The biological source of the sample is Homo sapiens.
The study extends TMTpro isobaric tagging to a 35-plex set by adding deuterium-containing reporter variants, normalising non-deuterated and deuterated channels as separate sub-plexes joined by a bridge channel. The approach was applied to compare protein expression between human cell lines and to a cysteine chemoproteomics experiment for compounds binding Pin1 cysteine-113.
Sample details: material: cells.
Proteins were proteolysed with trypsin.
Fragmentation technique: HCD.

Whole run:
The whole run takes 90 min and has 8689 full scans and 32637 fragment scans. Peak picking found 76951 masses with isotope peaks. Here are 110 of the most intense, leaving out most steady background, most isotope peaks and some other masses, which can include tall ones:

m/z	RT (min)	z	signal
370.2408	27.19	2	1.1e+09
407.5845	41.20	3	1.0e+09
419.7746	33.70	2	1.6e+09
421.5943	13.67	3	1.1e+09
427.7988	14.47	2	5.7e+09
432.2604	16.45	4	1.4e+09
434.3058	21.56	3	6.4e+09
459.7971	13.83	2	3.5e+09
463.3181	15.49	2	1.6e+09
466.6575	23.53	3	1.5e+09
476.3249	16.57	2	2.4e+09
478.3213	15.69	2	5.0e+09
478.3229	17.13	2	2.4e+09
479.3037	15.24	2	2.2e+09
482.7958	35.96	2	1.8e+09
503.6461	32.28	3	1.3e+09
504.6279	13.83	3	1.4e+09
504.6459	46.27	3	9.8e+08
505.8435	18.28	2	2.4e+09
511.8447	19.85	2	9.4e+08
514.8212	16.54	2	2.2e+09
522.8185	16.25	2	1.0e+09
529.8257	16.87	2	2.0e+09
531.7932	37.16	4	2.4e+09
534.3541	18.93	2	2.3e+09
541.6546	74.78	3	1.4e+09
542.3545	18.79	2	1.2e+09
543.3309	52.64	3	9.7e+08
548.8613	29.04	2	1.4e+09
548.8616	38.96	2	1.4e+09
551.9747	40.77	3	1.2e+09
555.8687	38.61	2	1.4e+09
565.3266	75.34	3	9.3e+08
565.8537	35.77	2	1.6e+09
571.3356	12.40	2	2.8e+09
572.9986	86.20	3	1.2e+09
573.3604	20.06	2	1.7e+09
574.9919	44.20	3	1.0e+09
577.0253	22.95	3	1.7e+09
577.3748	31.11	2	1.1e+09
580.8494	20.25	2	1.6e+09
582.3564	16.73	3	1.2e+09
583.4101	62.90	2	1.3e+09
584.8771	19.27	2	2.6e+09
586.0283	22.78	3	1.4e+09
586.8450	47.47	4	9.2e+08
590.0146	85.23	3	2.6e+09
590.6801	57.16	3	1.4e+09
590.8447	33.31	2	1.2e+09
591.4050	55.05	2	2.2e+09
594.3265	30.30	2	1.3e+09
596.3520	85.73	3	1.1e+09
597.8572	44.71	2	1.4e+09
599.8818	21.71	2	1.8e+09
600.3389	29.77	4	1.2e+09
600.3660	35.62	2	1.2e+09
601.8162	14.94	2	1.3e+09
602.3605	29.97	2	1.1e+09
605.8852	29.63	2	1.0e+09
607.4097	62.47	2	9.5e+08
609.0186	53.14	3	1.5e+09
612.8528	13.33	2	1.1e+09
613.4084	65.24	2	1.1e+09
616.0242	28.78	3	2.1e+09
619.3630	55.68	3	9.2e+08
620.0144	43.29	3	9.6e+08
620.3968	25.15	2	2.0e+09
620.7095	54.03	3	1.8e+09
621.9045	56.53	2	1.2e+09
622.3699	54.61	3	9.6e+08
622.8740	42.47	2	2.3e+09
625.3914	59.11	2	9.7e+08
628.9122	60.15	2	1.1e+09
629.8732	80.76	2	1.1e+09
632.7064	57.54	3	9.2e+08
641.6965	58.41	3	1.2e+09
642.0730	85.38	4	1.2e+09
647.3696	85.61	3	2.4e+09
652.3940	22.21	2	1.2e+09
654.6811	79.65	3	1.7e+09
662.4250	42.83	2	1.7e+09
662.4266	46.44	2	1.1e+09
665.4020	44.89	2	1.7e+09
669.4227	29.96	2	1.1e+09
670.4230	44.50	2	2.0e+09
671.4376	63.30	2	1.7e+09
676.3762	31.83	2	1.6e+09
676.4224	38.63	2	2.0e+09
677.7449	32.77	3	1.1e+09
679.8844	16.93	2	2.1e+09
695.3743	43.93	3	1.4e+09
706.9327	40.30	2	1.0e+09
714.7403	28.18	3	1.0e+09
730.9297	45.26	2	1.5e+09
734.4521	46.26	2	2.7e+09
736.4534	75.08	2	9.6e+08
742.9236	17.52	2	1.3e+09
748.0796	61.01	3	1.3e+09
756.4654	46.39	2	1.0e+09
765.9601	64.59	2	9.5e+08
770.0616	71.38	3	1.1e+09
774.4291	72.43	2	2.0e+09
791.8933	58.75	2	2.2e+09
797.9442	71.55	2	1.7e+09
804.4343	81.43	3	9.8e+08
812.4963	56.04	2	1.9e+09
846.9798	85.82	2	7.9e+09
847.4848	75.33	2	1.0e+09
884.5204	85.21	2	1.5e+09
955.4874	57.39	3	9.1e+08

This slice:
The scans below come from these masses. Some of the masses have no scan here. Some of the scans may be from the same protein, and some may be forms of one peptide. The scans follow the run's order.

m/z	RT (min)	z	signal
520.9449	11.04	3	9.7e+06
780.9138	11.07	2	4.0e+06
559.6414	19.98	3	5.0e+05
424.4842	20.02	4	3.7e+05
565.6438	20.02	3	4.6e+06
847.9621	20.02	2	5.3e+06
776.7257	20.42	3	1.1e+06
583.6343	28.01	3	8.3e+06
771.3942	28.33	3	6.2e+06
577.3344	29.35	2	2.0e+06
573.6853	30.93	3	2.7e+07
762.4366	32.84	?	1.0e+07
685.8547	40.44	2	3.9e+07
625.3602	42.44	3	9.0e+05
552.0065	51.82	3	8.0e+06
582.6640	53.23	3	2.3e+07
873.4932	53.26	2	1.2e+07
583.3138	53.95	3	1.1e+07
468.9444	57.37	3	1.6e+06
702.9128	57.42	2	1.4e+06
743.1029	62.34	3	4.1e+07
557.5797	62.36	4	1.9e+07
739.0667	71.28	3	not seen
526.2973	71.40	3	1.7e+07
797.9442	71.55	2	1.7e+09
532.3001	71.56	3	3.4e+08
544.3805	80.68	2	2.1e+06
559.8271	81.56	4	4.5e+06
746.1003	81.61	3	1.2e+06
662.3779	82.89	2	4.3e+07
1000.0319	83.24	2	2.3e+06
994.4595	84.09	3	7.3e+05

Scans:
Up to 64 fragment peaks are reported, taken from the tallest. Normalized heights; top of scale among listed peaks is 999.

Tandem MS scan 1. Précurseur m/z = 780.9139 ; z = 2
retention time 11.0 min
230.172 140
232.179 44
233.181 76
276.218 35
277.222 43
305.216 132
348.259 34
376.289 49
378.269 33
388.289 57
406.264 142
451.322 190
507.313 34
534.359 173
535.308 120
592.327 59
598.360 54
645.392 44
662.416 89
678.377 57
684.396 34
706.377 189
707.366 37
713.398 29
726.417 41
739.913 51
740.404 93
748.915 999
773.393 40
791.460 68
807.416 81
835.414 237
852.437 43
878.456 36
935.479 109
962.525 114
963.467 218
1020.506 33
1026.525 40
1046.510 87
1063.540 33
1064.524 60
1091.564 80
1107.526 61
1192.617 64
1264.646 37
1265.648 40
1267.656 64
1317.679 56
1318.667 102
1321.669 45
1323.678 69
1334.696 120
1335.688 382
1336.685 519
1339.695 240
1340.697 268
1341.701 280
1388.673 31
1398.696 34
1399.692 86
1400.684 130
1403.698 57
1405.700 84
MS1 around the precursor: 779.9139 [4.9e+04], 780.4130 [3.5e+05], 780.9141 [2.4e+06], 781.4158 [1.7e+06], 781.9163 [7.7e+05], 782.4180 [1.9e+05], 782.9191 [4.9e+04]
Candidates, best first: {"[TMTpro]-TEGNEQM[Oxidation]K[TMTpro]": 0.99}
From: Small glutamine-rich tetratricopeptide repeat-containing protein alpha (SGTA, O43765)
Assignments:
451.322	y1+
598.360	y2+
726.417	y3+
1026.525	y6+
406.264	b1+
535.308	b2+
592.327	b3+
706.377	b4+
835.414	b5+
963.467	b6+
534.359	y2-CH4SO+
662.416	y3-CH4SO+
791.460	y4-CH4SO+
962.525	y6-CH4SO+
1091.564	y7-CH4SO+
1046.510	b7-CH4SO+
378.269	a1+
507.313	a2+
678.377	a4+
807.416	a5+
935.479	a6+
748.915	parent-CH4SO++
305.216	cleaved tag

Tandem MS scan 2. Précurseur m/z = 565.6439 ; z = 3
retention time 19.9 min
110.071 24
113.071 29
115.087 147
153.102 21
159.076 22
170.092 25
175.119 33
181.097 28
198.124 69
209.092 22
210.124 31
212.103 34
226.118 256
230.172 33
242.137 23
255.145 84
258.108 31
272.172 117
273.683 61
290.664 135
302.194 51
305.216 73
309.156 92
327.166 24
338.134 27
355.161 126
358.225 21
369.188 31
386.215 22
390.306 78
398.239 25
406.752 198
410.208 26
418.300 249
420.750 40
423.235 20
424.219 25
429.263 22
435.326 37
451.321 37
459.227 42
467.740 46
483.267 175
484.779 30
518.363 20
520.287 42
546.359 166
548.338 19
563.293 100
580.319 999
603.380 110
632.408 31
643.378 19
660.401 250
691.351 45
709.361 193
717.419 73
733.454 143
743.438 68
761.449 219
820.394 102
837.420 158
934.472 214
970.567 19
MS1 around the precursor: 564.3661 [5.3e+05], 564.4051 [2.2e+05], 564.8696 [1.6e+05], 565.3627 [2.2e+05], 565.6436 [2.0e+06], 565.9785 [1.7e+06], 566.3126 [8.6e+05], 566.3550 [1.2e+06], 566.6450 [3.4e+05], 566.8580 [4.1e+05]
Candidates, best first: {"[TMTpro]-LQGGTPQEPPNPR": 0.99}
From: Kinesin light chain 2 (KLC2, Q9H0B6)
Assignments:
175.119	y1+
272.172	y2+
386.215	y3+
483.267	y4+
242.137	y4++
580.319	y5+
290.664	y5++
709.361	y6+
837.420	y7+
934.472	y8+
467.740	y8++
418.300	b1+
546.359	b2+
603.380	b3+
660.401	b4+
761.449	b5+
255.145	y2-NH3+
369.188	y3-NH3+
563.293	y5-NH3+
691.351	y6-H2O+
820.394	y7-NH3+
410.208	y7-H2O++
459.227	y8-NH3++
643.378	b4-NH3+
743.438	b5-H2O+
390.306	a1+
518.363	a2+
632.408	a4+
733.454	a5+
159.076	GT internal
198.124	PQ-CO internal
212.103	PN internal
226.118	PQ internal
258.108	QE internal
309.156	PPN internal
327.166	TPQ internal
355.161	PQE internal
305.216	cleaved tag

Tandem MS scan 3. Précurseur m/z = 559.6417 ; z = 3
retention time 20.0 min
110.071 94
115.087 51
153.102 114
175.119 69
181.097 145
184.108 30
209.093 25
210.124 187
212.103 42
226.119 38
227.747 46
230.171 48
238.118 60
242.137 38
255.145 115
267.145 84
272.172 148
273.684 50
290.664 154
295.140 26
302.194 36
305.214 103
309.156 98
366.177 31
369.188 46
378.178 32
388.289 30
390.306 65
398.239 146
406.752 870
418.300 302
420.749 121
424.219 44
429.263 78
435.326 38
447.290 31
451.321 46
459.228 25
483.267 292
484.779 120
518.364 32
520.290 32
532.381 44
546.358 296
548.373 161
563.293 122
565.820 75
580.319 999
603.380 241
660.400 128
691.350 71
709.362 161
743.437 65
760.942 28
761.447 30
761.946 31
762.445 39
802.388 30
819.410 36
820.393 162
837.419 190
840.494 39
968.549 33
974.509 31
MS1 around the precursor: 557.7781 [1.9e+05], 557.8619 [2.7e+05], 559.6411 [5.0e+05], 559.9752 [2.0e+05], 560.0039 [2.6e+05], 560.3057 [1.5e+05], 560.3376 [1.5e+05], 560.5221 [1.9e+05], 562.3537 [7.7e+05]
Compared with scan 2, this peptide measures about 18.01 Da lighter. Recurring here: that scan's y1+, y2+, y4+, y4++, y5+, y5++, y6+ and y7+. Moved by the same mass: scan 2's b5+ to 743.437.
Candidates, best first: {"[TMTpro]-LQGGT[Dehydrated]PQEPPNPR": 0.75, "none of these": 0.25}
From: Kinesin light chain 2 (KLC2, Q9H0B6), if the peptide is right
Assignments:
175.119	y1+
272.172	y2+
483.267	y4+
242.137	y4++
580.319	y5+
290.664	y5++
709.362	y6+
837.419	y7+
418.300	b1+
546.358	b2+
603.380	b3+
660.400	b4+
743.437	b5+
840.494	b6+
968.549	b7+
255.145	y2-NH3+
369.188	y3-NH3+
563.293	y5-NH3+
691.350	y6-H2O+
819.410	y7-H2O+
820.393	y7-NH3+
459.228	y8-NH3++
390.306	a1+
518.364	a2+
153.102	T[Dehydrated]P-CO internal
181.097	T[Dehydrated]P internal
184.108	PN-CO internal
212.103	PN internal
226.119	PQ internal
238.118	GT[Dehydrated]P internal
295.140	GGT[Dehydrated]P internal
309.156	T[Dehydrated]PQ internal
366.177	GT[Dehydrated]PQ internal
305.214	cleaved tag

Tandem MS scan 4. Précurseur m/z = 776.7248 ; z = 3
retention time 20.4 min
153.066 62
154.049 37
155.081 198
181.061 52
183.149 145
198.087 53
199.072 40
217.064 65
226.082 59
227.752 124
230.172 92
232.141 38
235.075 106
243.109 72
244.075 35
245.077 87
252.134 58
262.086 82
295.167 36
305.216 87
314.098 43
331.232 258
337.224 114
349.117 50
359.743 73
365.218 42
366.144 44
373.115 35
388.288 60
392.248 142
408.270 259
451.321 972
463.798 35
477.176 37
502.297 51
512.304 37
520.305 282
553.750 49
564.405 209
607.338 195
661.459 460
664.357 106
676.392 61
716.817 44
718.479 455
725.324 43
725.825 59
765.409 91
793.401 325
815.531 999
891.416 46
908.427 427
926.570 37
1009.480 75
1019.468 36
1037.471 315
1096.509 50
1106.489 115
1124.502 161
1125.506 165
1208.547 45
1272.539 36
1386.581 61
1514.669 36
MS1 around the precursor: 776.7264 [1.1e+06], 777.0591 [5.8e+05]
Candidates, best first: {"[TMTpro]-SQSGEDESM[Oxidation]NQPGPIK[TMTpro]": 0.99}
From: Peroxisomal ATPase PEX1 (PEX1, O43933)
Assignments:
451.321	y1+
564.405	y2+
661.459	y3+
331.232	y3++
718.479	y4+
359.743	y4++
815.531	y5+
408.270	y5++
392.248	b1+
520.305	b2+
607.338	b3+
664.357	b4+
793.401	b5+
908.427	b6+
1037.471	b7+
1124.502	b8+
926.570	y6-NH3+
502.297	b2-H2O+
1019.468	b7-H2O+
1106.489	b8-H2O+
765.409	a5+
1009.480	a7+
1096.509	a8+
155.081	PG internal
217.064	SM[Oxidation]-H2O internal
235.075	SM[Oxidation] internal
243.109	NQ internal
245.077	ED internal
252.134	PGP internal
262.086	M[Oxidation]N internal
349.117	SM[Oxidation]N internal
365.218	PGPI internal
477.176	SM[Oxidation]NQ internal
305.216	cleaved tag
1125.506	b8+ isotope

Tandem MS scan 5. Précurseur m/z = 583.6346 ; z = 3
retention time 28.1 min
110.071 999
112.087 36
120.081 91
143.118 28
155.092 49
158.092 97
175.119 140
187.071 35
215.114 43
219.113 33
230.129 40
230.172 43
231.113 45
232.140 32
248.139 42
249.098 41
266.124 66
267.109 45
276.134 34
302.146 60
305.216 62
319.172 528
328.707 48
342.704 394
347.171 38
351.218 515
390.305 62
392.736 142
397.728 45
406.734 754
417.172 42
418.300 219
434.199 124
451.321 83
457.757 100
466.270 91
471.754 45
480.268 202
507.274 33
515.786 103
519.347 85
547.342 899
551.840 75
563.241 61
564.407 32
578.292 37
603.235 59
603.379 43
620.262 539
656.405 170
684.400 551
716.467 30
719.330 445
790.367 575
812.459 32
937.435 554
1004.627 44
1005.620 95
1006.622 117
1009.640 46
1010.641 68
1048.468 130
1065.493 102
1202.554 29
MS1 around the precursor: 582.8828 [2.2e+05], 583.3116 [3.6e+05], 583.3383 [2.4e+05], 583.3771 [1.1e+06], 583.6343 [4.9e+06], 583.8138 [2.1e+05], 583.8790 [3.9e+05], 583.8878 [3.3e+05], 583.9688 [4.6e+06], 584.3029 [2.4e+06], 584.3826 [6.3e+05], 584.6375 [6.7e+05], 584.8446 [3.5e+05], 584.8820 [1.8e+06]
Candidates, best first: {"[TMTpro]-LEHQFAVGEDSGR": 0.99}
From: Lysosomal alpha-mannosidase (MAN2B1, O00754)
Assignments:
175.119	y1+
232.140	y2+
319.172	y3+
434.199	y4+
563.241	y5+
620.262	y6+
719.330	y7+
790.367	y8+
937.435	y9+
1065.493	y10+
1202.554	y11+
418.300	b1+
547.342	b2+
684.400	b3+
342.704	b3++
812.459	b4+
406.734	b4++
480.268	b5++
515.786	b6++
158.092	y1-NH3+
215.114	y2-NH3+
302.146	y3-NH3+
417.172	y4-NH3+
603.235	y6-NH3+
1048.468	y10-NH3+
397.728	b4-H2O++
471.754	b5-NH3++
507.274	b6-NH3++
390.305	a1+
519.347	a2+
656.405	a3+
187.071	GE internal
219.113	FA internal
248.139	QF-CO internal
249.098	EH-H2O internal
266.124	HQ internal
267.109	EH internal
276.134	QF internal
347.171	QFA internal
110.071	H immonium
112.087	R-NH3 immonium
120.081	F immonium
305.216	cleaved tag

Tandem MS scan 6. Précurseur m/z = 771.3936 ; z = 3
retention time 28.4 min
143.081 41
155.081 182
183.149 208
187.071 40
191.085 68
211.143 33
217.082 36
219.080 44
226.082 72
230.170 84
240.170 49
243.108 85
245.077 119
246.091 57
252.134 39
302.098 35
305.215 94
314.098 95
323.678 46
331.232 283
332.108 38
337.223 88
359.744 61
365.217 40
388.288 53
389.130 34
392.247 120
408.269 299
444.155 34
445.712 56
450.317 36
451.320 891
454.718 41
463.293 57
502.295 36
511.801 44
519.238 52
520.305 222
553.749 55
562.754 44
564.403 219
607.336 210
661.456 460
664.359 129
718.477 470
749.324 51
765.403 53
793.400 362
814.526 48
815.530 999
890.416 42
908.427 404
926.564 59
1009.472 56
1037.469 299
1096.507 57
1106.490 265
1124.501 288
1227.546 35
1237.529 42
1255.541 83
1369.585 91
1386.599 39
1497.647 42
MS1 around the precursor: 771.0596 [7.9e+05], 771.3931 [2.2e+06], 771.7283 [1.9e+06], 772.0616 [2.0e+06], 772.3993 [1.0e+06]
Against scan 4, the neutral mass is about 15.99 Da lighter. Shared peaks include that scan's y1+, y2+, y3+, y3++, y4+, y4++, y5+ and y5++.
Candidates, best first: {"[TMTpro]-SQSGEDESMNQPGPIK[TMTpro]": 0.99}
From: Peroxisomal ATPase PEX1 (PEX1, O43933)
Assignments:
451.320	y1+
564.403	y2+
661.456	y3+
331.232	y3++
718.477	y4+
359.744	y4++
815.530	y5+
408.269	y5++
392.247	b1+
520.305	b2+
607.336	b3+
664.359	b4+
793.400	b5+
908.427	b6+
1037.469	b7+
1124.501	b8+
1255.541	b9+
1369.585	b10+
1497.647	b11+
926.564	y6-NH3+
502.295	b2-H2O+
890.416	b6-H2O+
1106.490	b8-H2O+
1237.529	b9-H2O+
765.403	a5+
1009.472	a7+
1096.507	a8+
1227.546	a9+
155.081	PG internal
183.149	PI-CO internal
187.071	GE internal
191.085	SM-CO internal
211.143	PI internal
217.082	ES internal
219.080	SM internal
243.108	NQ internal
245.077	ED internal
246.091	MN internal
252.134	PGP internal
302.098	GED internal
314.098	DES-H2O internal
332.108	DES internal
365.217	PGPI internal
389.130	SGED internal
305.215	cleaved tag

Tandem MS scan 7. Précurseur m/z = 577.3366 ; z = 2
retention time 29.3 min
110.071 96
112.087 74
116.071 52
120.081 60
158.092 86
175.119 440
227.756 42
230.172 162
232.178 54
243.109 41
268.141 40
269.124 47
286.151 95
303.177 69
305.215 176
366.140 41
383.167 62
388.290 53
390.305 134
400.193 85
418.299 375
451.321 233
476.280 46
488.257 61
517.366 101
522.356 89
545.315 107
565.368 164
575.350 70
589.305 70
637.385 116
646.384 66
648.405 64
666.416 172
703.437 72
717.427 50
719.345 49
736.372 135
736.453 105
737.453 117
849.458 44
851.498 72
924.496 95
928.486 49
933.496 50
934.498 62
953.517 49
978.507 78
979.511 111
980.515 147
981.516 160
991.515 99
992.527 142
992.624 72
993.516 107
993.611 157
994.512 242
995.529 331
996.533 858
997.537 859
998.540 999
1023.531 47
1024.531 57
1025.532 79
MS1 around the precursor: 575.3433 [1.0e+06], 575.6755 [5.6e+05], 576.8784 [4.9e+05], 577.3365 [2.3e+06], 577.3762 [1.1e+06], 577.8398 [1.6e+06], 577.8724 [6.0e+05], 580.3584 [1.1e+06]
Candidates, best first: {"[TMTpro]-LFTANQR": 0.99}
From: Centromere-associated protein E (CENPE, Q02224)
Assignments:
175.119	y1+
303.177	y2+
488.257	y4+
589.305	y5+
736.372	y6+
418.299	b1+
565.368	b2+
666.416	b3+
737.453	b4+
851.498	b5+
158.092	y1-NH3+
286.151	y2-NH3+
400.193	y3-NH3+
719.345	y6-NH3+
648.405	b3-H2O+
390.305	a1+
112.087	R-NH3 immonium
120.081	F immonium
305.215	cleaved tag

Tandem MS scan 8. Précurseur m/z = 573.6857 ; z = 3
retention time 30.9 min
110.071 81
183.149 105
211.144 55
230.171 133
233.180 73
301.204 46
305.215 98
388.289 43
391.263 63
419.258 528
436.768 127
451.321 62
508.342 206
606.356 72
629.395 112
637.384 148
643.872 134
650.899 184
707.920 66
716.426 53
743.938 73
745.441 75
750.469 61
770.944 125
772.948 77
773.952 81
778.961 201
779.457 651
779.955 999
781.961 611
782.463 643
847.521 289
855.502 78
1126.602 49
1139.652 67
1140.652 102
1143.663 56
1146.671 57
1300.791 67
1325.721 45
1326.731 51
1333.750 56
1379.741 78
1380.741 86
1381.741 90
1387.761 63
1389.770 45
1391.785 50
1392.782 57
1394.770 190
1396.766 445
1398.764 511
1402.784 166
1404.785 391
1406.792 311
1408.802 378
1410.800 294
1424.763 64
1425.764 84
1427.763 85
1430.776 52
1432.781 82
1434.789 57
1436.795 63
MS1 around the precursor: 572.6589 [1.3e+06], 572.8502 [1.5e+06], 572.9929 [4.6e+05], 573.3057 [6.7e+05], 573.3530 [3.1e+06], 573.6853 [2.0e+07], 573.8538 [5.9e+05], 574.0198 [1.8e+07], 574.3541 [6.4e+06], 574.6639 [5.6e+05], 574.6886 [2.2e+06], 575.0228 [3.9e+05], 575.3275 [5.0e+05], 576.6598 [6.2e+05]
Candidates, best first: {"[TMTpro]-NPISRPLEGK[TMTpro]": 0.99}
From: Nucleolar protein 8 (NOL8, Q76FK4)
Assignments:
451.321	y1+
508.342	y2+
637.384	y3+
750.469	y4+
847.521	y5+
1300.791	y9+
650.899	y9++
419.258	b1+
629.395	b3+
716.426	b4+
436.768	b5++
606.356	b8++
855.502	b5-NH3+
391.263	a1+
305.215	cleaved tag

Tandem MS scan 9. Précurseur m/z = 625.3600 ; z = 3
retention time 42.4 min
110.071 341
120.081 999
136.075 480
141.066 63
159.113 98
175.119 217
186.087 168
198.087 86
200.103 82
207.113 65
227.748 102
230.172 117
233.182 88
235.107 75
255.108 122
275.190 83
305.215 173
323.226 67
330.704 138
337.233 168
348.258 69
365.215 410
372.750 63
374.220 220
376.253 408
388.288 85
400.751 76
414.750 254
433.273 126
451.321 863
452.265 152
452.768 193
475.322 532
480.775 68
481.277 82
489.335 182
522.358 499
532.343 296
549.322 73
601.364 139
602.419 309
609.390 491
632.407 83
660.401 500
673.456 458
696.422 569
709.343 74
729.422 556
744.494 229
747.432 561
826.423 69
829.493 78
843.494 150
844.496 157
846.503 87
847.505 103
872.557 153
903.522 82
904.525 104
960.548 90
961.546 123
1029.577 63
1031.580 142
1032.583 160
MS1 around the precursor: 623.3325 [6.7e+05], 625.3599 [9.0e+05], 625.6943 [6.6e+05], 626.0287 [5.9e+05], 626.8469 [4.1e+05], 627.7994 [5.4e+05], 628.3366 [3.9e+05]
Candidates, best first: {"[TMTpro]-AVGQSVGGAFSSAK[TMTpro]": 0.99}
From: Late secretory pathway protein AVL9 homolog (AVL9, Q8NBF6)
Assignments:
451.321	y1+
522.358	y2+
609.390	y3+
696.422	y4+
843.494	y5+
376.253	b1+
475.322	b2+
532.343	b3+
660.401	b4+
747.432	b5+
846.503	b6+
903.522	b7+
960.548	b8+
1031.580	b9+
729.422	b5-H2O+
348.258	a1+
632.407	a4+
186.087	GQ internal
207.113	FS-CO internal
235.107	FS internal
120.081	F immonium
305.215	cleaved tag
844.496	y5+ isotope
1032.583	b9+ isotope

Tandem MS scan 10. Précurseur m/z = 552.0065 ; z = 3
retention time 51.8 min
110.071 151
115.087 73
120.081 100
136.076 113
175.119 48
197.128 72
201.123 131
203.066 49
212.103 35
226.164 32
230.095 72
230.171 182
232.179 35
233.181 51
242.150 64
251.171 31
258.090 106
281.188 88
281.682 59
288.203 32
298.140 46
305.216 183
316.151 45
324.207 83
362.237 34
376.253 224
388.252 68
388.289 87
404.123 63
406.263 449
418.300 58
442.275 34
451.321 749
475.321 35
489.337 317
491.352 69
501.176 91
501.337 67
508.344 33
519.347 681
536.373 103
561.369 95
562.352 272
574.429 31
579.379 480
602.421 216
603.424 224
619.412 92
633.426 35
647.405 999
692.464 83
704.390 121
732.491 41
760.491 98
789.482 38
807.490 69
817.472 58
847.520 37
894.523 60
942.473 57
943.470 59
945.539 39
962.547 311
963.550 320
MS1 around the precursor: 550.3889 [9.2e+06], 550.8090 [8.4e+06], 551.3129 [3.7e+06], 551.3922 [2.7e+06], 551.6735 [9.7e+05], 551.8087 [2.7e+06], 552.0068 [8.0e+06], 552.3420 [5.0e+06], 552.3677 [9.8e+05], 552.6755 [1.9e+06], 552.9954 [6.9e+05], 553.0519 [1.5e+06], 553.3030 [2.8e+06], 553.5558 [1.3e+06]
Candidates, best first: {"[TMTpro]-TIQISDIQK[TMTpro]": 0.99}
From: Centromere-associated protein E (CENPE, Q02224)
Assignments:
451.321	y1+
226.164	y1++
579.379	y2+
692.464	y3+
807.490	y4+
894.523	y5+
406.263	b1+
519.347	b2+
647.405	b3+
760.491	b4+
847.520	b5+
962.547	b6+
561.369	y2-H2O+
562.352	y2-NH3+
281.682	y2-NH3++
789.482	y4-H2O+
501.337	b2-H2O+
491.352	a2+
619.412	a3+
732.491	a4+
201.123	IS internal
203.066	SD internal
242.150	IQ internal
298.140	ISD-H2O internal
316.151	ISD internal
305.216	cleaved tag
963.550	b6+ isotope

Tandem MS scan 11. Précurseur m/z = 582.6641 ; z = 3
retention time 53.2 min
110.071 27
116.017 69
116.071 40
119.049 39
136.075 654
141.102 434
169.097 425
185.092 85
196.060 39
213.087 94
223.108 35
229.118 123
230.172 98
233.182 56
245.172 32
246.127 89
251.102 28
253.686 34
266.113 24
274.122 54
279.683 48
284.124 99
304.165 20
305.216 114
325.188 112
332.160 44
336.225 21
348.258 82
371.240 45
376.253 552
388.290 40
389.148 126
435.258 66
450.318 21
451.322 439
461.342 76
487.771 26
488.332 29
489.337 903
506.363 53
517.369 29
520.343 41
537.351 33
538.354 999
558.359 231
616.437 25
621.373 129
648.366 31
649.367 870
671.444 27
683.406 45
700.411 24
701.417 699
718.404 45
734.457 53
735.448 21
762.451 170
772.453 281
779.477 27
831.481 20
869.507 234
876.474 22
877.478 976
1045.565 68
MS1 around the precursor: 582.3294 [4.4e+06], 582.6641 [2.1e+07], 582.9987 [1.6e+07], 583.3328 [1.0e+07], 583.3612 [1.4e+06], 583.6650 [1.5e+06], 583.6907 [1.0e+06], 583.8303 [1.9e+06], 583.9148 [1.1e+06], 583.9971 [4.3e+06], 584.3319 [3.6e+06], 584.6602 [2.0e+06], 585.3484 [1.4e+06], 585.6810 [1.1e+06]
Candidates, best first: {"[TMTpro]-AIC[Carbamidomethyl]IDPAYSK[TMTpro]": 0.99}
From: Small glutamine-rich tetratricopeptide repeat-containing protein alpha (SGTA, O43765)
Assignments:
451.322	y1+
538.354	y2+
701.417	y3+
772.453	y4+
869.507	y5+
435.258	y5++
376.253	b1+
489.337	b2+
649.367	b3+
762.451	b4+
877.478	b5+
1045.565	b7+
520.343	y2-H2O+
683.406	y3-H2O+
348.258	a1+
461.342	a2+
621.373	a3+
734.457	a4+
141.102	PA-CO internal
169.097	PA internal
185.092	DP-CO internal
213.087	DP internal
223.108	YS-CO internal
229.118	ID internal
246.127	IC[Carbamidomethyl]-CO internal
251.102	YS internal
274.122	IC[Carbamidomethyl] internal
284.124	DPA internal
332.160	PAY internal
389.148	C[Carbamidomethyl]ID internal
136.075	Y immonium
305.216	cleaved tag

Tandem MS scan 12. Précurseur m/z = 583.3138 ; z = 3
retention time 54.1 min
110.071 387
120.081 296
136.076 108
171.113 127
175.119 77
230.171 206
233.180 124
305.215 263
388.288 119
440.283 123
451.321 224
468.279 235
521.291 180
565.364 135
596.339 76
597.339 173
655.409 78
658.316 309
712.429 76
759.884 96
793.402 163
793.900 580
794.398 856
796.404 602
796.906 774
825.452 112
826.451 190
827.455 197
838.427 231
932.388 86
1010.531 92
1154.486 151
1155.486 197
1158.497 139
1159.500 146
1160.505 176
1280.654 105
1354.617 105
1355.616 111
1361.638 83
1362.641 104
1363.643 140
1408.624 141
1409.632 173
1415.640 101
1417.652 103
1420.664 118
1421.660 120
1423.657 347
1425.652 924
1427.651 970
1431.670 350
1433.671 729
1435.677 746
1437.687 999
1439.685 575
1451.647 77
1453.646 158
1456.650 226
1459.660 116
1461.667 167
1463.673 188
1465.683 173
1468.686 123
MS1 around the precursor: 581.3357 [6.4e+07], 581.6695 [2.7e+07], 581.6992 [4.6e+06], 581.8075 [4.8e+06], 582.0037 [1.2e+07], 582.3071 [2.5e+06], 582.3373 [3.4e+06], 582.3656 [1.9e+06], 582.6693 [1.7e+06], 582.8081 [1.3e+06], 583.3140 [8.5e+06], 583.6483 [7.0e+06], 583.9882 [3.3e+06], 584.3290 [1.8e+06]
Candidates, best first: unknown

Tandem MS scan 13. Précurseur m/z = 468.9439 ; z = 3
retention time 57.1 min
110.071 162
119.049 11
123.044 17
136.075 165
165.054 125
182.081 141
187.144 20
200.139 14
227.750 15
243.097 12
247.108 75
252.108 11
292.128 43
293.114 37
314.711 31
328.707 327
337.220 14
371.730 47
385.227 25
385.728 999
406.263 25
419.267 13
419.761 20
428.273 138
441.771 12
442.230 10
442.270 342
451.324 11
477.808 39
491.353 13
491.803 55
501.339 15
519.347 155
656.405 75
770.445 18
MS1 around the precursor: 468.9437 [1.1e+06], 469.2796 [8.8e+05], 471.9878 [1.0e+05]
Candidates, best first: {"[TMTpro]-TLHNLVIQY": 0.99}
From: Kinesin light chain 2 (KLC2, Q9H0B6) (or a close relative)
Assignments:
182.081	y1+
406.263	b1+
519.347	b2+
656.405	b3+
328.707	b3++
770.445	b4+
385.728	b4++
442.270	b5++
491.803	b6++
292.128	y2-H2O+
293.114	y2-NH3+
501.339	b2-H2O+
491.353	a2+
252.108	HN internal
110.071	H immonium
136.075	Y immonium

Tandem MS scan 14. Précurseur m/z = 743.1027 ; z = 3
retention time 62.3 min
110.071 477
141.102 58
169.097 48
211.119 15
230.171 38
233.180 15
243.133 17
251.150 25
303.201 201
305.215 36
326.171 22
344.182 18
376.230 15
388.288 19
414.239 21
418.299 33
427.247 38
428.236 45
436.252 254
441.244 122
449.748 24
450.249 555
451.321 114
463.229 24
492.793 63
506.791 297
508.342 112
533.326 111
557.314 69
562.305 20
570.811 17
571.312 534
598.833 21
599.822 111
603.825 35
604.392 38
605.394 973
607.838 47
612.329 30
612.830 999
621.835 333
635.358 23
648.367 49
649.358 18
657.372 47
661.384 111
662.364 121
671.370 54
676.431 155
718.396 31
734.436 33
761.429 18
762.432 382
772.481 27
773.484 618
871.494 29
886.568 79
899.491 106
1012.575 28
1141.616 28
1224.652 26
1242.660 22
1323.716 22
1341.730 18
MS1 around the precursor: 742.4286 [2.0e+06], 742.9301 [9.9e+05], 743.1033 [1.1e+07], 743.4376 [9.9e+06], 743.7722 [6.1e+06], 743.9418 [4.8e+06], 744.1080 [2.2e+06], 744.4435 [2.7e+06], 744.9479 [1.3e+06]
Candidates, best first: {"[TMTpro]-LDQTHLETVIPAPGK[TMTpro]": 0.99}
From: DNA/RNA-binding protein KIN17 (KIN, O60870)
Assignments:
451.321	y1+
508.342	y2+
605.394	y3+
303.201	y3++
676.431	y4+
773.484	y5+
886.568	y6+
418.299	b1+
533.326	b2+
661.384	b3+
762.432	b4+
899.491	b5+
450.249	b5++
1012.575	b6+
506.791	b6++
1141.616	b7+
571.312	b7++
1242.660	b8+
621.835	b8++
1341.730	b9+
671.370	b9++
441.244	b5-H2O++
562.305	b7-H2O++
1224.652	b8-H2O+
612.830	b8-H2O++
1323.716	b9-H2O+
662.364	b9-H2O++
734.436	a4+
871.494	a5+
141.102	PA-CO internal
169.097	PA internal
243.133	LE internal
251.150	HL internal
326.171	LET-H2O internal
344.182	LET internal
110.071	H immonium
305.215	cleaved tag

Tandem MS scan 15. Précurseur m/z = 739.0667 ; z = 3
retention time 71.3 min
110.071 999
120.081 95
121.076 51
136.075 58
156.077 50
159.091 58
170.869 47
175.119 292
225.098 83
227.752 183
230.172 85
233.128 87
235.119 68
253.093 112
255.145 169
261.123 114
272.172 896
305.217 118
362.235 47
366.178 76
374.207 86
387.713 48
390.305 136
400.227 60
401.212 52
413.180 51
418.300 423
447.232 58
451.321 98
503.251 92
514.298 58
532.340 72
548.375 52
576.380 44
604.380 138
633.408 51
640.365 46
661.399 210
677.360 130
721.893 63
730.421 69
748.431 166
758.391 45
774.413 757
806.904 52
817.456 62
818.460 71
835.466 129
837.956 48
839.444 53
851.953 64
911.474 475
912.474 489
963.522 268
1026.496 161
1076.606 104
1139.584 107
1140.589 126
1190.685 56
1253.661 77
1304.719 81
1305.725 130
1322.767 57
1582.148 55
Candidates, best first: {"[TMTpro]-IWGSSQLIDHPYLEPR": 0.99}
From: Serine/threonine-protein phosphatase 2A activator (PTPA, Q15257)
Assignments:
175.119	y1+
272.172	y2+
401.212	y3+
514.298	y4+
677.360	y5+
774.413	y6+
387.713	y6++
911.474	y7+
1026.496	y8+
1139.584	y9+
418.300	b1+
604.380	b2+
661.399	b3+
748.431	b4+
835.466	b5+
963.522	b6+
1076.606	b7+
1304.719	b9+
255.145	y2-NH3+
447.232	y7-H2O++
730.421	b4-H2O+
817.456	b5-H2O+
390.305	a1+
576.380	a2+
633.408	a3+
225.098	DH-CO internal
233.128	PY-CO internal
235.119	HP internal
253.093	DH internal
261.123	PY internal
366.178	IDH internal
374.207	PYL internal
503.251	PYLE internal
110.071	H immonium
136.075	Y immonium
159.091	W immonium
305.217	cleaved tag
912.474	y7+ isotope
1140.589	y9+ isotope
1305.725	b9+ isotope

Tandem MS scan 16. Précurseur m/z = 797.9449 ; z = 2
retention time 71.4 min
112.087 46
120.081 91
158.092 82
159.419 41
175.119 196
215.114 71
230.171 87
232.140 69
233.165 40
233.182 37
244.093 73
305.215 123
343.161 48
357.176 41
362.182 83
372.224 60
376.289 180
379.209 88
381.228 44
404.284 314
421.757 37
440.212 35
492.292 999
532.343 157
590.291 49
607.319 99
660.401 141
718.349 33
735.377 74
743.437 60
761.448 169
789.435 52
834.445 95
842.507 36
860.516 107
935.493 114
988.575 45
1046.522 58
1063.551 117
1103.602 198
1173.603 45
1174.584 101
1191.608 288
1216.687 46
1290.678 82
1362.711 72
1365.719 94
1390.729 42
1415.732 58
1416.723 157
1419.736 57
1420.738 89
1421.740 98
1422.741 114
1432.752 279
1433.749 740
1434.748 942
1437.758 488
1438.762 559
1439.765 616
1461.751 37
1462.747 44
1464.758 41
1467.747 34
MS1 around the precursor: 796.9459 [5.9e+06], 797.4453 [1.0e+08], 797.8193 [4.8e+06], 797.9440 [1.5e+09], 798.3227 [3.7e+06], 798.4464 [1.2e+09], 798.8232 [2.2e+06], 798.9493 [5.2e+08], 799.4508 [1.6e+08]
Candidates, best first: {"[TMTpro]-VQQTVQDLFGR": 0.99}
From: Stress-70 protein, mitochondrial (HSPA9, P38646)
Assignments:
175.119	y1+
232.140	y2+
379.209	y3+
492.292	y4+
607.319	y5+
735.377	y6+
834.445	y7+
935.493	y8+
1063.551	y9+
1191.608	y10+
404.284	b1+
532.343	b2+
660.401	b3+
761.448	b4+
860.516	b5+
988.575	b6+
1103.602	b7+
1216.687	b8+
158.092	y1-NH3+
215.114	y2-NH3+
362.182	y3-NH3+
590.291	y5-NH3+
718.349	y6-NH3+
1046.522	y9-NH3+
1173.603	y10-H2O+
1174.584	y10-NH3+
743.437	b4-H2O+
842.507	b5-H2O+
376.289	a1+
789.435	parent-NH3++
244.093	QD internal
343.161	VQD internal
357.176	QDL internal
112.087	R-NH3 immonium
120.081	F immonium
305.215	cleaved tag

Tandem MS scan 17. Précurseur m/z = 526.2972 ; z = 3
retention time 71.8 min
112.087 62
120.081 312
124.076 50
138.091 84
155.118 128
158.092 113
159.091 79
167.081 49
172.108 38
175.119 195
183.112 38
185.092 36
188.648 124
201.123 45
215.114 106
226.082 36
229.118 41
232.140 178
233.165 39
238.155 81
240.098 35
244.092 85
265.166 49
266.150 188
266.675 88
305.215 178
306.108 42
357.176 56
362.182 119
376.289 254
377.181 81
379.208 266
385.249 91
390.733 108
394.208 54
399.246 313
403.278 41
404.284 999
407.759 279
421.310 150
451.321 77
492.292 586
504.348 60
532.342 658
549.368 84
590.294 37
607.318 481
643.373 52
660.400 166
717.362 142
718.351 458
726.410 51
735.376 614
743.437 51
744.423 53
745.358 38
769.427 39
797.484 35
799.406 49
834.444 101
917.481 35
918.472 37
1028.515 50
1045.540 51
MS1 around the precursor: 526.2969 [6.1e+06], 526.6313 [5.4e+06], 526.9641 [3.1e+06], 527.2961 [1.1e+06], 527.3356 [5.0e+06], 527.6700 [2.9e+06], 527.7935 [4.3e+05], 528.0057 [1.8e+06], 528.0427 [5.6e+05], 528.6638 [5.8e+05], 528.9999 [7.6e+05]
Against scan 16, the neutral mass is about 18.01 Da lighter. The peaks in common include that scan's b3+, y1+, y2+, y3+, y4+, y5+, y6+ and y7+. Moved by the same mass: that scan's b4+ to 743.437, y8+ to 917.481, y9+ to 1045.540.
Candidates, best first: {"[TMTpro]-VQQT[Dehydrated]VQDLFGR": 0.90}
From: Stress-70 protein, mitochondrial (HSPA9, P38646)
Assignments:
175.119	y1+
232.140	y2+
379.208	y3+
492.292	y4+
607.318	y5+
735.376	y6+
834.444	y7+
917.481	y8+
1045.540	y9+
404.284	b1+
532.342	b2+
660.400	b3+
743.437	b4+
158.092	y1-NH3+
215.114	y2-NH3+
362.182	y3-NH3+
590.294	y5-NH3+
717.362	y6-H2O+
718.351	y6-NH3+
1028.515	y9-NH3+
643.373	b3-NH3+
726.410	b4-NH3+
376.289	a1+
504.348	a2+
155.118	T[Dehydrated]V-CO internal
183.112	T[Dehydrated]V internal
201.123	DL-CO internal
229.118	DL internal
244.092	QD internal
357.176	QDL internal
112.087	R-NH3 immonium
120.081	F immonium
305.215	cleaved tag

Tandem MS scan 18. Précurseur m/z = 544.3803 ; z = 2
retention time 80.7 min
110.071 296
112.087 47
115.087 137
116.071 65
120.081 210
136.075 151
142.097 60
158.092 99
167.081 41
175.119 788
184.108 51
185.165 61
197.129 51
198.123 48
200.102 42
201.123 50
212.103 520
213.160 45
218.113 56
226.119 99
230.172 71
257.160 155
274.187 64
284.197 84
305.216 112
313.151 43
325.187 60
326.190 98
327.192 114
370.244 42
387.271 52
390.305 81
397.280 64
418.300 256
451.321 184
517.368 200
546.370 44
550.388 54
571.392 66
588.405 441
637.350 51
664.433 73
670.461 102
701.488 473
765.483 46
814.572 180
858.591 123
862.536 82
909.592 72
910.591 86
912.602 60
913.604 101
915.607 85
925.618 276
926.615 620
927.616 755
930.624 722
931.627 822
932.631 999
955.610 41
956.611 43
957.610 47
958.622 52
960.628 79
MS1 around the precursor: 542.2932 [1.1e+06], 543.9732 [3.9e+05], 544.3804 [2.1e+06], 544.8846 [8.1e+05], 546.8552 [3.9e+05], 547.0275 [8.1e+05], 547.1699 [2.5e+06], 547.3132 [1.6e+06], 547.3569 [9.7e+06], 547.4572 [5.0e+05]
Candidates, best first: {"[TMTpro]-LVALLVR": 0.99}
From: Cytochrome P450 1B1 (CYP1B1, Q16678) (or a close relative)
Assignments:
175.119	y1+
274.187	y2+
387.271	y3+
571.392	y5+
670.461	y6+
418.300	b1+
517.368	b2+
588.405	b3+
701.488	b4+
814.572	b5+
158.092	y1-NH3+
257.160	y2-NH3+
370.244	y3-NH3+
390.305	a1+
284.197	VAL internal
397.280	VALL internal
112.087	R-NH3 immonium
305.216	cleaved tag

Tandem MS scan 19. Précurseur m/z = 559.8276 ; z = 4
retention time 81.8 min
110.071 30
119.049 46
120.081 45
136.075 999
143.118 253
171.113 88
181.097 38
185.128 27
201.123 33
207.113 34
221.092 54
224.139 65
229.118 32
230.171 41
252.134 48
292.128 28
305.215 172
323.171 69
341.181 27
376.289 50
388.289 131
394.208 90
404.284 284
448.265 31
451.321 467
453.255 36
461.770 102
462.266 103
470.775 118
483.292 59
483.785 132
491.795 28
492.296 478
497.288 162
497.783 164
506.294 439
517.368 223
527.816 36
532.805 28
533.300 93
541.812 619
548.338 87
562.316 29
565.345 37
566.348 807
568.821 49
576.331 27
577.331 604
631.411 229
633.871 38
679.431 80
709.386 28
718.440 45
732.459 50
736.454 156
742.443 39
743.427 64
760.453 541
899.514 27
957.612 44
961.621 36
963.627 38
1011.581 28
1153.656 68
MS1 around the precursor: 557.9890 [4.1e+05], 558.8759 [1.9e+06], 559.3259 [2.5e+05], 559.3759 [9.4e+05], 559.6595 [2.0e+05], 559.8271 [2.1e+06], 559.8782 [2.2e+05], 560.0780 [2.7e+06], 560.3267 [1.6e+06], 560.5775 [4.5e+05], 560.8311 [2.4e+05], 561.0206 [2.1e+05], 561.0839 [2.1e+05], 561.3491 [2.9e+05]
Candidates, best first: {"[TMTpro]-VINEPT[Dehydrated]AAALAYGLDK[TMTpro]": 0.85, "none of these": 0.15}
From: Stress-70 protein, mitochondrial (HSPA9, P38646)
Assignments:
451.321	y1+
566.348	y2+
679.431	y3+
736.454	y4+
899.514	y5+
404.284	b1+
517.368	b2+
631.411	b3+
760.453	b4+
1011.581	b7+
1153.656	b9+
548.338	y2-H2O+
718.440	y4-H2O+
742.443	b4-H2O+
743.427	b4-NH3+
376.289	a1+
732.459	a4+
143.118	GL-CO internal
171.113	GL internal
181.097	PT[Dehydrated] internal
185.128	AL internal
201.123	LD-CO internal
221.092	YG internal
229.118	LD internal
252.134	PT[Dehydrated]A internal
292.128	AYG internal
323.171	PT[Dehydrated]AA internal
394.208	PT[Dehydrated]AAA internal
136.075	Y immonium
305.215	cleaved tag

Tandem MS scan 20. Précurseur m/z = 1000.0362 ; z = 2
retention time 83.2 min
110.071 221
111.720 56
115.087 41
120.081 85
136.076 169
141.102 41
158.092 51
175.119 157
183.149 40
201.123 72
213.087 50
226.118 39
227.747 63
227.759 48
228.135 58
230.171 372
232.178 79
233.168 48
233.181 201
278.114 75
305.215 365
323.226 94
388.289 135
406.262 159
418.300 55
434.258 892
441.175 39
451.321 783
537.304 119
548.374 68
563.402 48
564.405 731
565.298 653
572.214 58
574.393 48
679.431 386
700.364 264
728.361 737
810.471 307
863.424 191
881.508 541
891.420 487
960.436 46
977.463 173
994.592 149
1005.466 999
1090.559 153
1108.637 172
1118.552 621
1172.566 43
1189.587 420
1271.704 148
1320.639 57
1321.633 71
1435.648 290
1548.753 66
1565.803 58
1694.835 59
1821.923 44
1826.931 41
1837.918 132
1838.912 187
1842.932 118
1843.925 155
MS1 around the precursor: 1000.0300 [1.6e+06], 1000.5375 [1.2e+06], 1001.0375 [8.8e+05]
Candidates, best first: {"[TMTpro]-EMYYNIAMDLK[TMTpro]": 0.90}
From: Nucleolar protein 8 (NOL8, Q76FK4)
Assignments:
451.321	y1+
564.405	y2+
679.431	y3+
810.471	y4+
881.508	y5+
994.592	y6+
1108.637	y7+
1271.704	y8+
1565.803	y10+
434.258	b1+
565.298	b2+
728.361	b3+
891.420	b4+
1005.466	b5+
1118.552	b6+
1189.587	b7+
1320.639	b8+
1435.648	b9+
1548.753	b10+
1172.566	b7-NH3+
406.262	a1+
537.304	a2+
700.364	a3+
863.424	a4+
1090.559	a6+
228.135	NI internal
278.114	YN internal
441.175	YYN internal
572.214	MYYN internal
136.076	Y immonium
305.215	cleaved tag
1321.633	b8+ isotope

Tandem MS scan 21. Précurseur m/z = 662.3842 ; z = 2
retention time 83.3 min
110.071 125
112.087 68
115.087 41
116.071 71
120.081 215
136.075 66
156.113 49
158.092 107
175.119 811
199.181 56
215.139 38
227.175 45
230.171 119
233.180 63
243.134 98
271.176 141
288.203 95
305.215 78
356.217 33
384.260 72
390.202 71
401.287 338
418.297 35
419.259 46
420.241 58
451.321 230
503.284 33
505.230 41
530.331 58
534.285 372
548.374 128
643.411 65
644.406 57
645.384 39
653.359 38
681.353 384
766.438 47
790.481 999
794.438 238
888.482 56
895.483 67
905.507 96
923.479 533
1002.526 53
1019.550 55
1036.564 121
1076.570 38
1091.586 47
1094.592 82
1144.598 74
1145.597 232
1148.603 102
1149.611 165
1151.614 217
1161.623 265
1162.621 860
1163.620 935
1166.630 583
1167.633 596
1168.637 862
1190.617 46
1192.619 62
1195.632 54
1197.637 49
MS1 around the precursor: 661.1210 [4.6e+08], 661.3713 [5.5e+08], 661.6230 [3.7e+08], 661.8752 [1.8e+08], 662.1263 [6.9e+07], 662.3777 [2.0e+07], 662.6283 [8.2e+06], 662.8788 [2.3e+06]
Candidates, best first: {"[TMTpro]-NDFLELLR": 0.99}
From: DNA/RNA-binding protein KIN17 (KIN, O60870)
Assignments:
175.119	y1+
288.203	y2+
401.287	y3+
530.331	y4+
643.411	y5+
790.481	y6+
905.507	y7+
419.259	b1+
534.285	b2+
681.353	b3+
794.438	b4+
923.479	b5+
1036.564	b6+
158.092	y1-NH3+
271.176	y2-NH3+
384.260	y3-NH3+
888.482	y7-NH3+
653.359	a3+
766.438	a4+
895.483	a5+
199.181	LL-CO internal
215.139	LE-CO internal
227.175	LL internal
243.134	LE internal
356.217	LEL internal
390.202	FLE internal
503.284	FLEL internal
505.230	DFLE internal
112.087	R-NH3 immonium
120.081	F immonium
305.215	cleaved tag

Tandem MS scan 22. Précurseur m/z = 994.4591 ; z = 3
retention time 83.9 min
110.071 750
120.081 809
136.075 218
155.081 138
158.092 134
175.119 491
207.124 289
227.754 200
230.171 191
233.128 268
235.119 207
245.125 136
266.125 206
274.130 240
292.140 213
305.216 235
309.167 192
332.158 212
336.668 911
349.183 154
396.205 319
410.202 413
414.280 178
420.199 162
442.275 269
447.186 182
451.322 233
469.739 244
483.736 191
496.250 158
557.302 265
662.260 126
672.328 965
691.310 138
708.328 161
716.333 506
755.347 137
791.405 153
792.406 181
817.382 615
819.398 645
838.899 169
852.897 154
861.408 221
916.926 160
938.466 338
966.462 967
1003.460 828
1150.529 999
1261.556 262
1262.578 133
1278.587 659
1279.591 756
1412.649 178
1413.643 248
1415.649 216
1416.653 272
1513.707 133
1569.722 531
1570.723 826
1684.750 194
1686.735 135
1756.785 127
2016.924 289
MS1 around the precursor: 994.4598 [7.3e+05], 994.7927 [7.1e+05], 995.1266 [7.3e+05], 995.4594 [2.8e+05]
Candidates, best first: {"[TMTpro]-HDDFFPYADGPHQFWTGYFSSR": 0.99}
From: Lysosomal alpha-mannosidase (MAN2B1, O00754)
Assignments:
175.119	y1+
349.183	y3+
496.250	y4+
716.333	y6+
817.382	y7+
1003.460	y8+
1150.529	y9+
1278.587	y10+
1415.649	y11+
708.328	y11++
1569.722	y13+
1684.750	y14+
442.275	b1+
557.302	b2+
672.328	b3+
336.668	b3++
819.398	b4+
410.202	b4++
966.462	b5+
483.736	b5++
1412.649	b9+
158.092	y1-NH3+
245.125	y2-NH3+
332.158	y3-NH3+
1261.556	y10-NH3+
1279.591	b8-H2O+
414.280	a1+
791.405	a4+
938.466	a5+
155.081	GP internal
207.124	PH-CO internal
235.119	PH internal
266.125	HQ internal
292.140	GPH internal
420.199	GPHQ internal
447.186	PYAD internal
110.071	H immonium
120.081	F immonium
136.075	Y immonium
305.216	cleaved tag
1413.643	b9+ isotope
1416.653	y11+ isotope
1570.723	y13+ isotope

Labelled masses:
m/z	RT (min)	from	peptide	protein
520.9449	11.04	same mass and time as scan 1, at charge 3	[TMTpro]-TEGNEQM[Oxidation]K[TMTpro]	SGTA
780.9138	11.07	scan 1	[TMTpro]-TEGNEQM[Oxidation]K[TMTpro]	SGTA
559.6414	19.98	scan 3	[TMTpro]-LQGGT[Dehydrated]PQEPPNPR (uncertain)	KLC2, if the peptide is right
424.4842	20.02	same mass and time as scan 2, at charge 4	[TMTpro]-LQGGTPQEPPNPR	KLC2
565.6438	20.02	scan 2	[TMTpro]-LQGGTPQEPPNPR	KLC2
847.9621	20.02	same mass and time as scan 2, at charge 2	[TMTpro]-LQGGTPQEPPNPR	KLC2
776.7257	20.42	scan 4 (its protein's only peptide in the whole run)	[TMTpro]-SQSGEDESM[Oxidation]NQPGPIK[TMTpro]	PEX1 (rests on one peptide)
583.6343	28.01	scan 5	[TMTpro]-LEHQFAVGEDSGR	MAN2B1
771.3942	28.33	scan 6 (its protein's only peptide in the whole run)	[TMTpro]-SQSGEDESMNQPGPIK[TMTpro]	PEX1 (rests on one peptide)
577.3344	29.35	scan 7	[TMTpro]-LFTANQR	CENPE
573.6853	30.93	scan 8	[TMTpro]-NPISRPLEGK[TMTpro]	NOL8
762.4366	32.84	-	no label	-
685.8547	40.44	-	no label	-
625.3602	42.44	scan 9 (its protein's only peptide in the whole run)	[TMTpro]-AVGQSVGGAFSSAK[TMTpro]	AVL9 (rests on one peptide)
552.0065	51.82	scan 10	[TMTpro]-TIQISDIQK[TMTpro]	CENPE
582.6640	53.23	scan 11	[TMTpro]-AIC[Carbamidomethyl]IDPAYSK[TMTpro]	SGTA
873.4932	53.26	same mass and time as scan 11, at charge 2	[TMTpro]-AIC[Carbamidomethyl]IDPAYSK[TMTpro]	SGTA
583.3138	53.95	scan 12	no label	-
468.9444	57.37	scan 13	[TMTpro]-TLHNLVIQY	KLC2 (or a close relative)
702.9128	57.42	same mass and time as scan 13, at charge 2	[TMTpro]-TLHNLVIQY	KLC2 (or a close relative)
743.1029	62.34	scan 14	[TMTpro]-LDQTHLETVIPAPGK[TMTpro]	KIN
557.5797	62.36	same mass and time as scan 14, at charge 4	[TMTpro]-LDQTHLETVIPAPGK[TMTpro]	KIN
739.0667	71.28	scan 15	[TMTpro]-IWGSSQLIDHPYLEPR	PTPA
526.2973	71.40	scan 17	[TMTpro]-VQQT[Dehydrated]VQDLFGR	HSPA9
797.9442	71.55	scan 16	[TMTpro]-VQQTVQDLFGR	HSPA9
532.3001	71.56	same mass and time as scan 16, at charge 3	[TMTpro]-VQQTVQDLFGR	HSPA9
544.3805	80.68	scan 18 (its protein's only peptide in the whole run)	[TMTpro]-LVALLVR	CYP1B1 (or a close relative) (rests on one peptide)
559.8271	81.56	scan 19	[TMTpro]-VINEPT[Dehydrated]AAALAYGLDK[TMTpro]	HSPA9
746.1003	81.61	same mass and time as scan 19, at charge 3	[TMTpro]-VINEPT[Dehydrated]AAALAYGLDK[TMTpro]	HSPA9
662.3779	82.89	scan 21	[TMTpro]-NDFLELLR	KIN
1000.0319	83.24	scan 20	[TMTpro]-EMYYNIAMDLK[TMTpro]	NOL8
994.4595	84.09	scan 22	[TMTpro]-HDDFFPYADGPHQFWTGYFSSR	MAN2B1

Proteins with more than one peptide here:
- Scans 1 and 11: 2 peptides of Small glutamine-rich tetratricopeptide repeat-containing protein alpha (SGTA, O43765). These scans cover residues 96-103 and 151-160 of its 313 residues.
- Scans 2 and 13: 2 peptides of Kinesin light chain 2 (KLC2, Q9H0B6). These scans cover residues 200-208 and 564-576 of its 622 residues. 1 of the peptides could also come from a close relative. Scan 3 may belong here too.
- Scans 5 and 22: 2 peptides of Lysosomal alpha-mannosidase (MAN2B1, O00754). These scans cover residues 374-395 and 917-929 of its 1011 residues.
- Scans 7 and 10: 2 peptides of Centromere-associated protein E (CENPE, Q02224). These scans cover residues 1951-1959 and 2155-2161 of its 2701 residues.
- Scans 8 and 20: 2 peptides of Nucleolar protein 8 (NOL8, Q76FK4). These scans cover residues 670-679 and 988-998 of its 1167 residues.
- Scans 14 and 21: 2 peptides of DNA/RNA-binding protein KIN17 (KIN, O60870). These scans cover residues 74-81 and 327-341 of its 393 residues.
- Scans 16, 17 and 19: 2 peptides of Stress-70 protein, mitochondrial (HSPA9, P38646). These scans cover residues 219-234 and 395-405 of its 679 residues.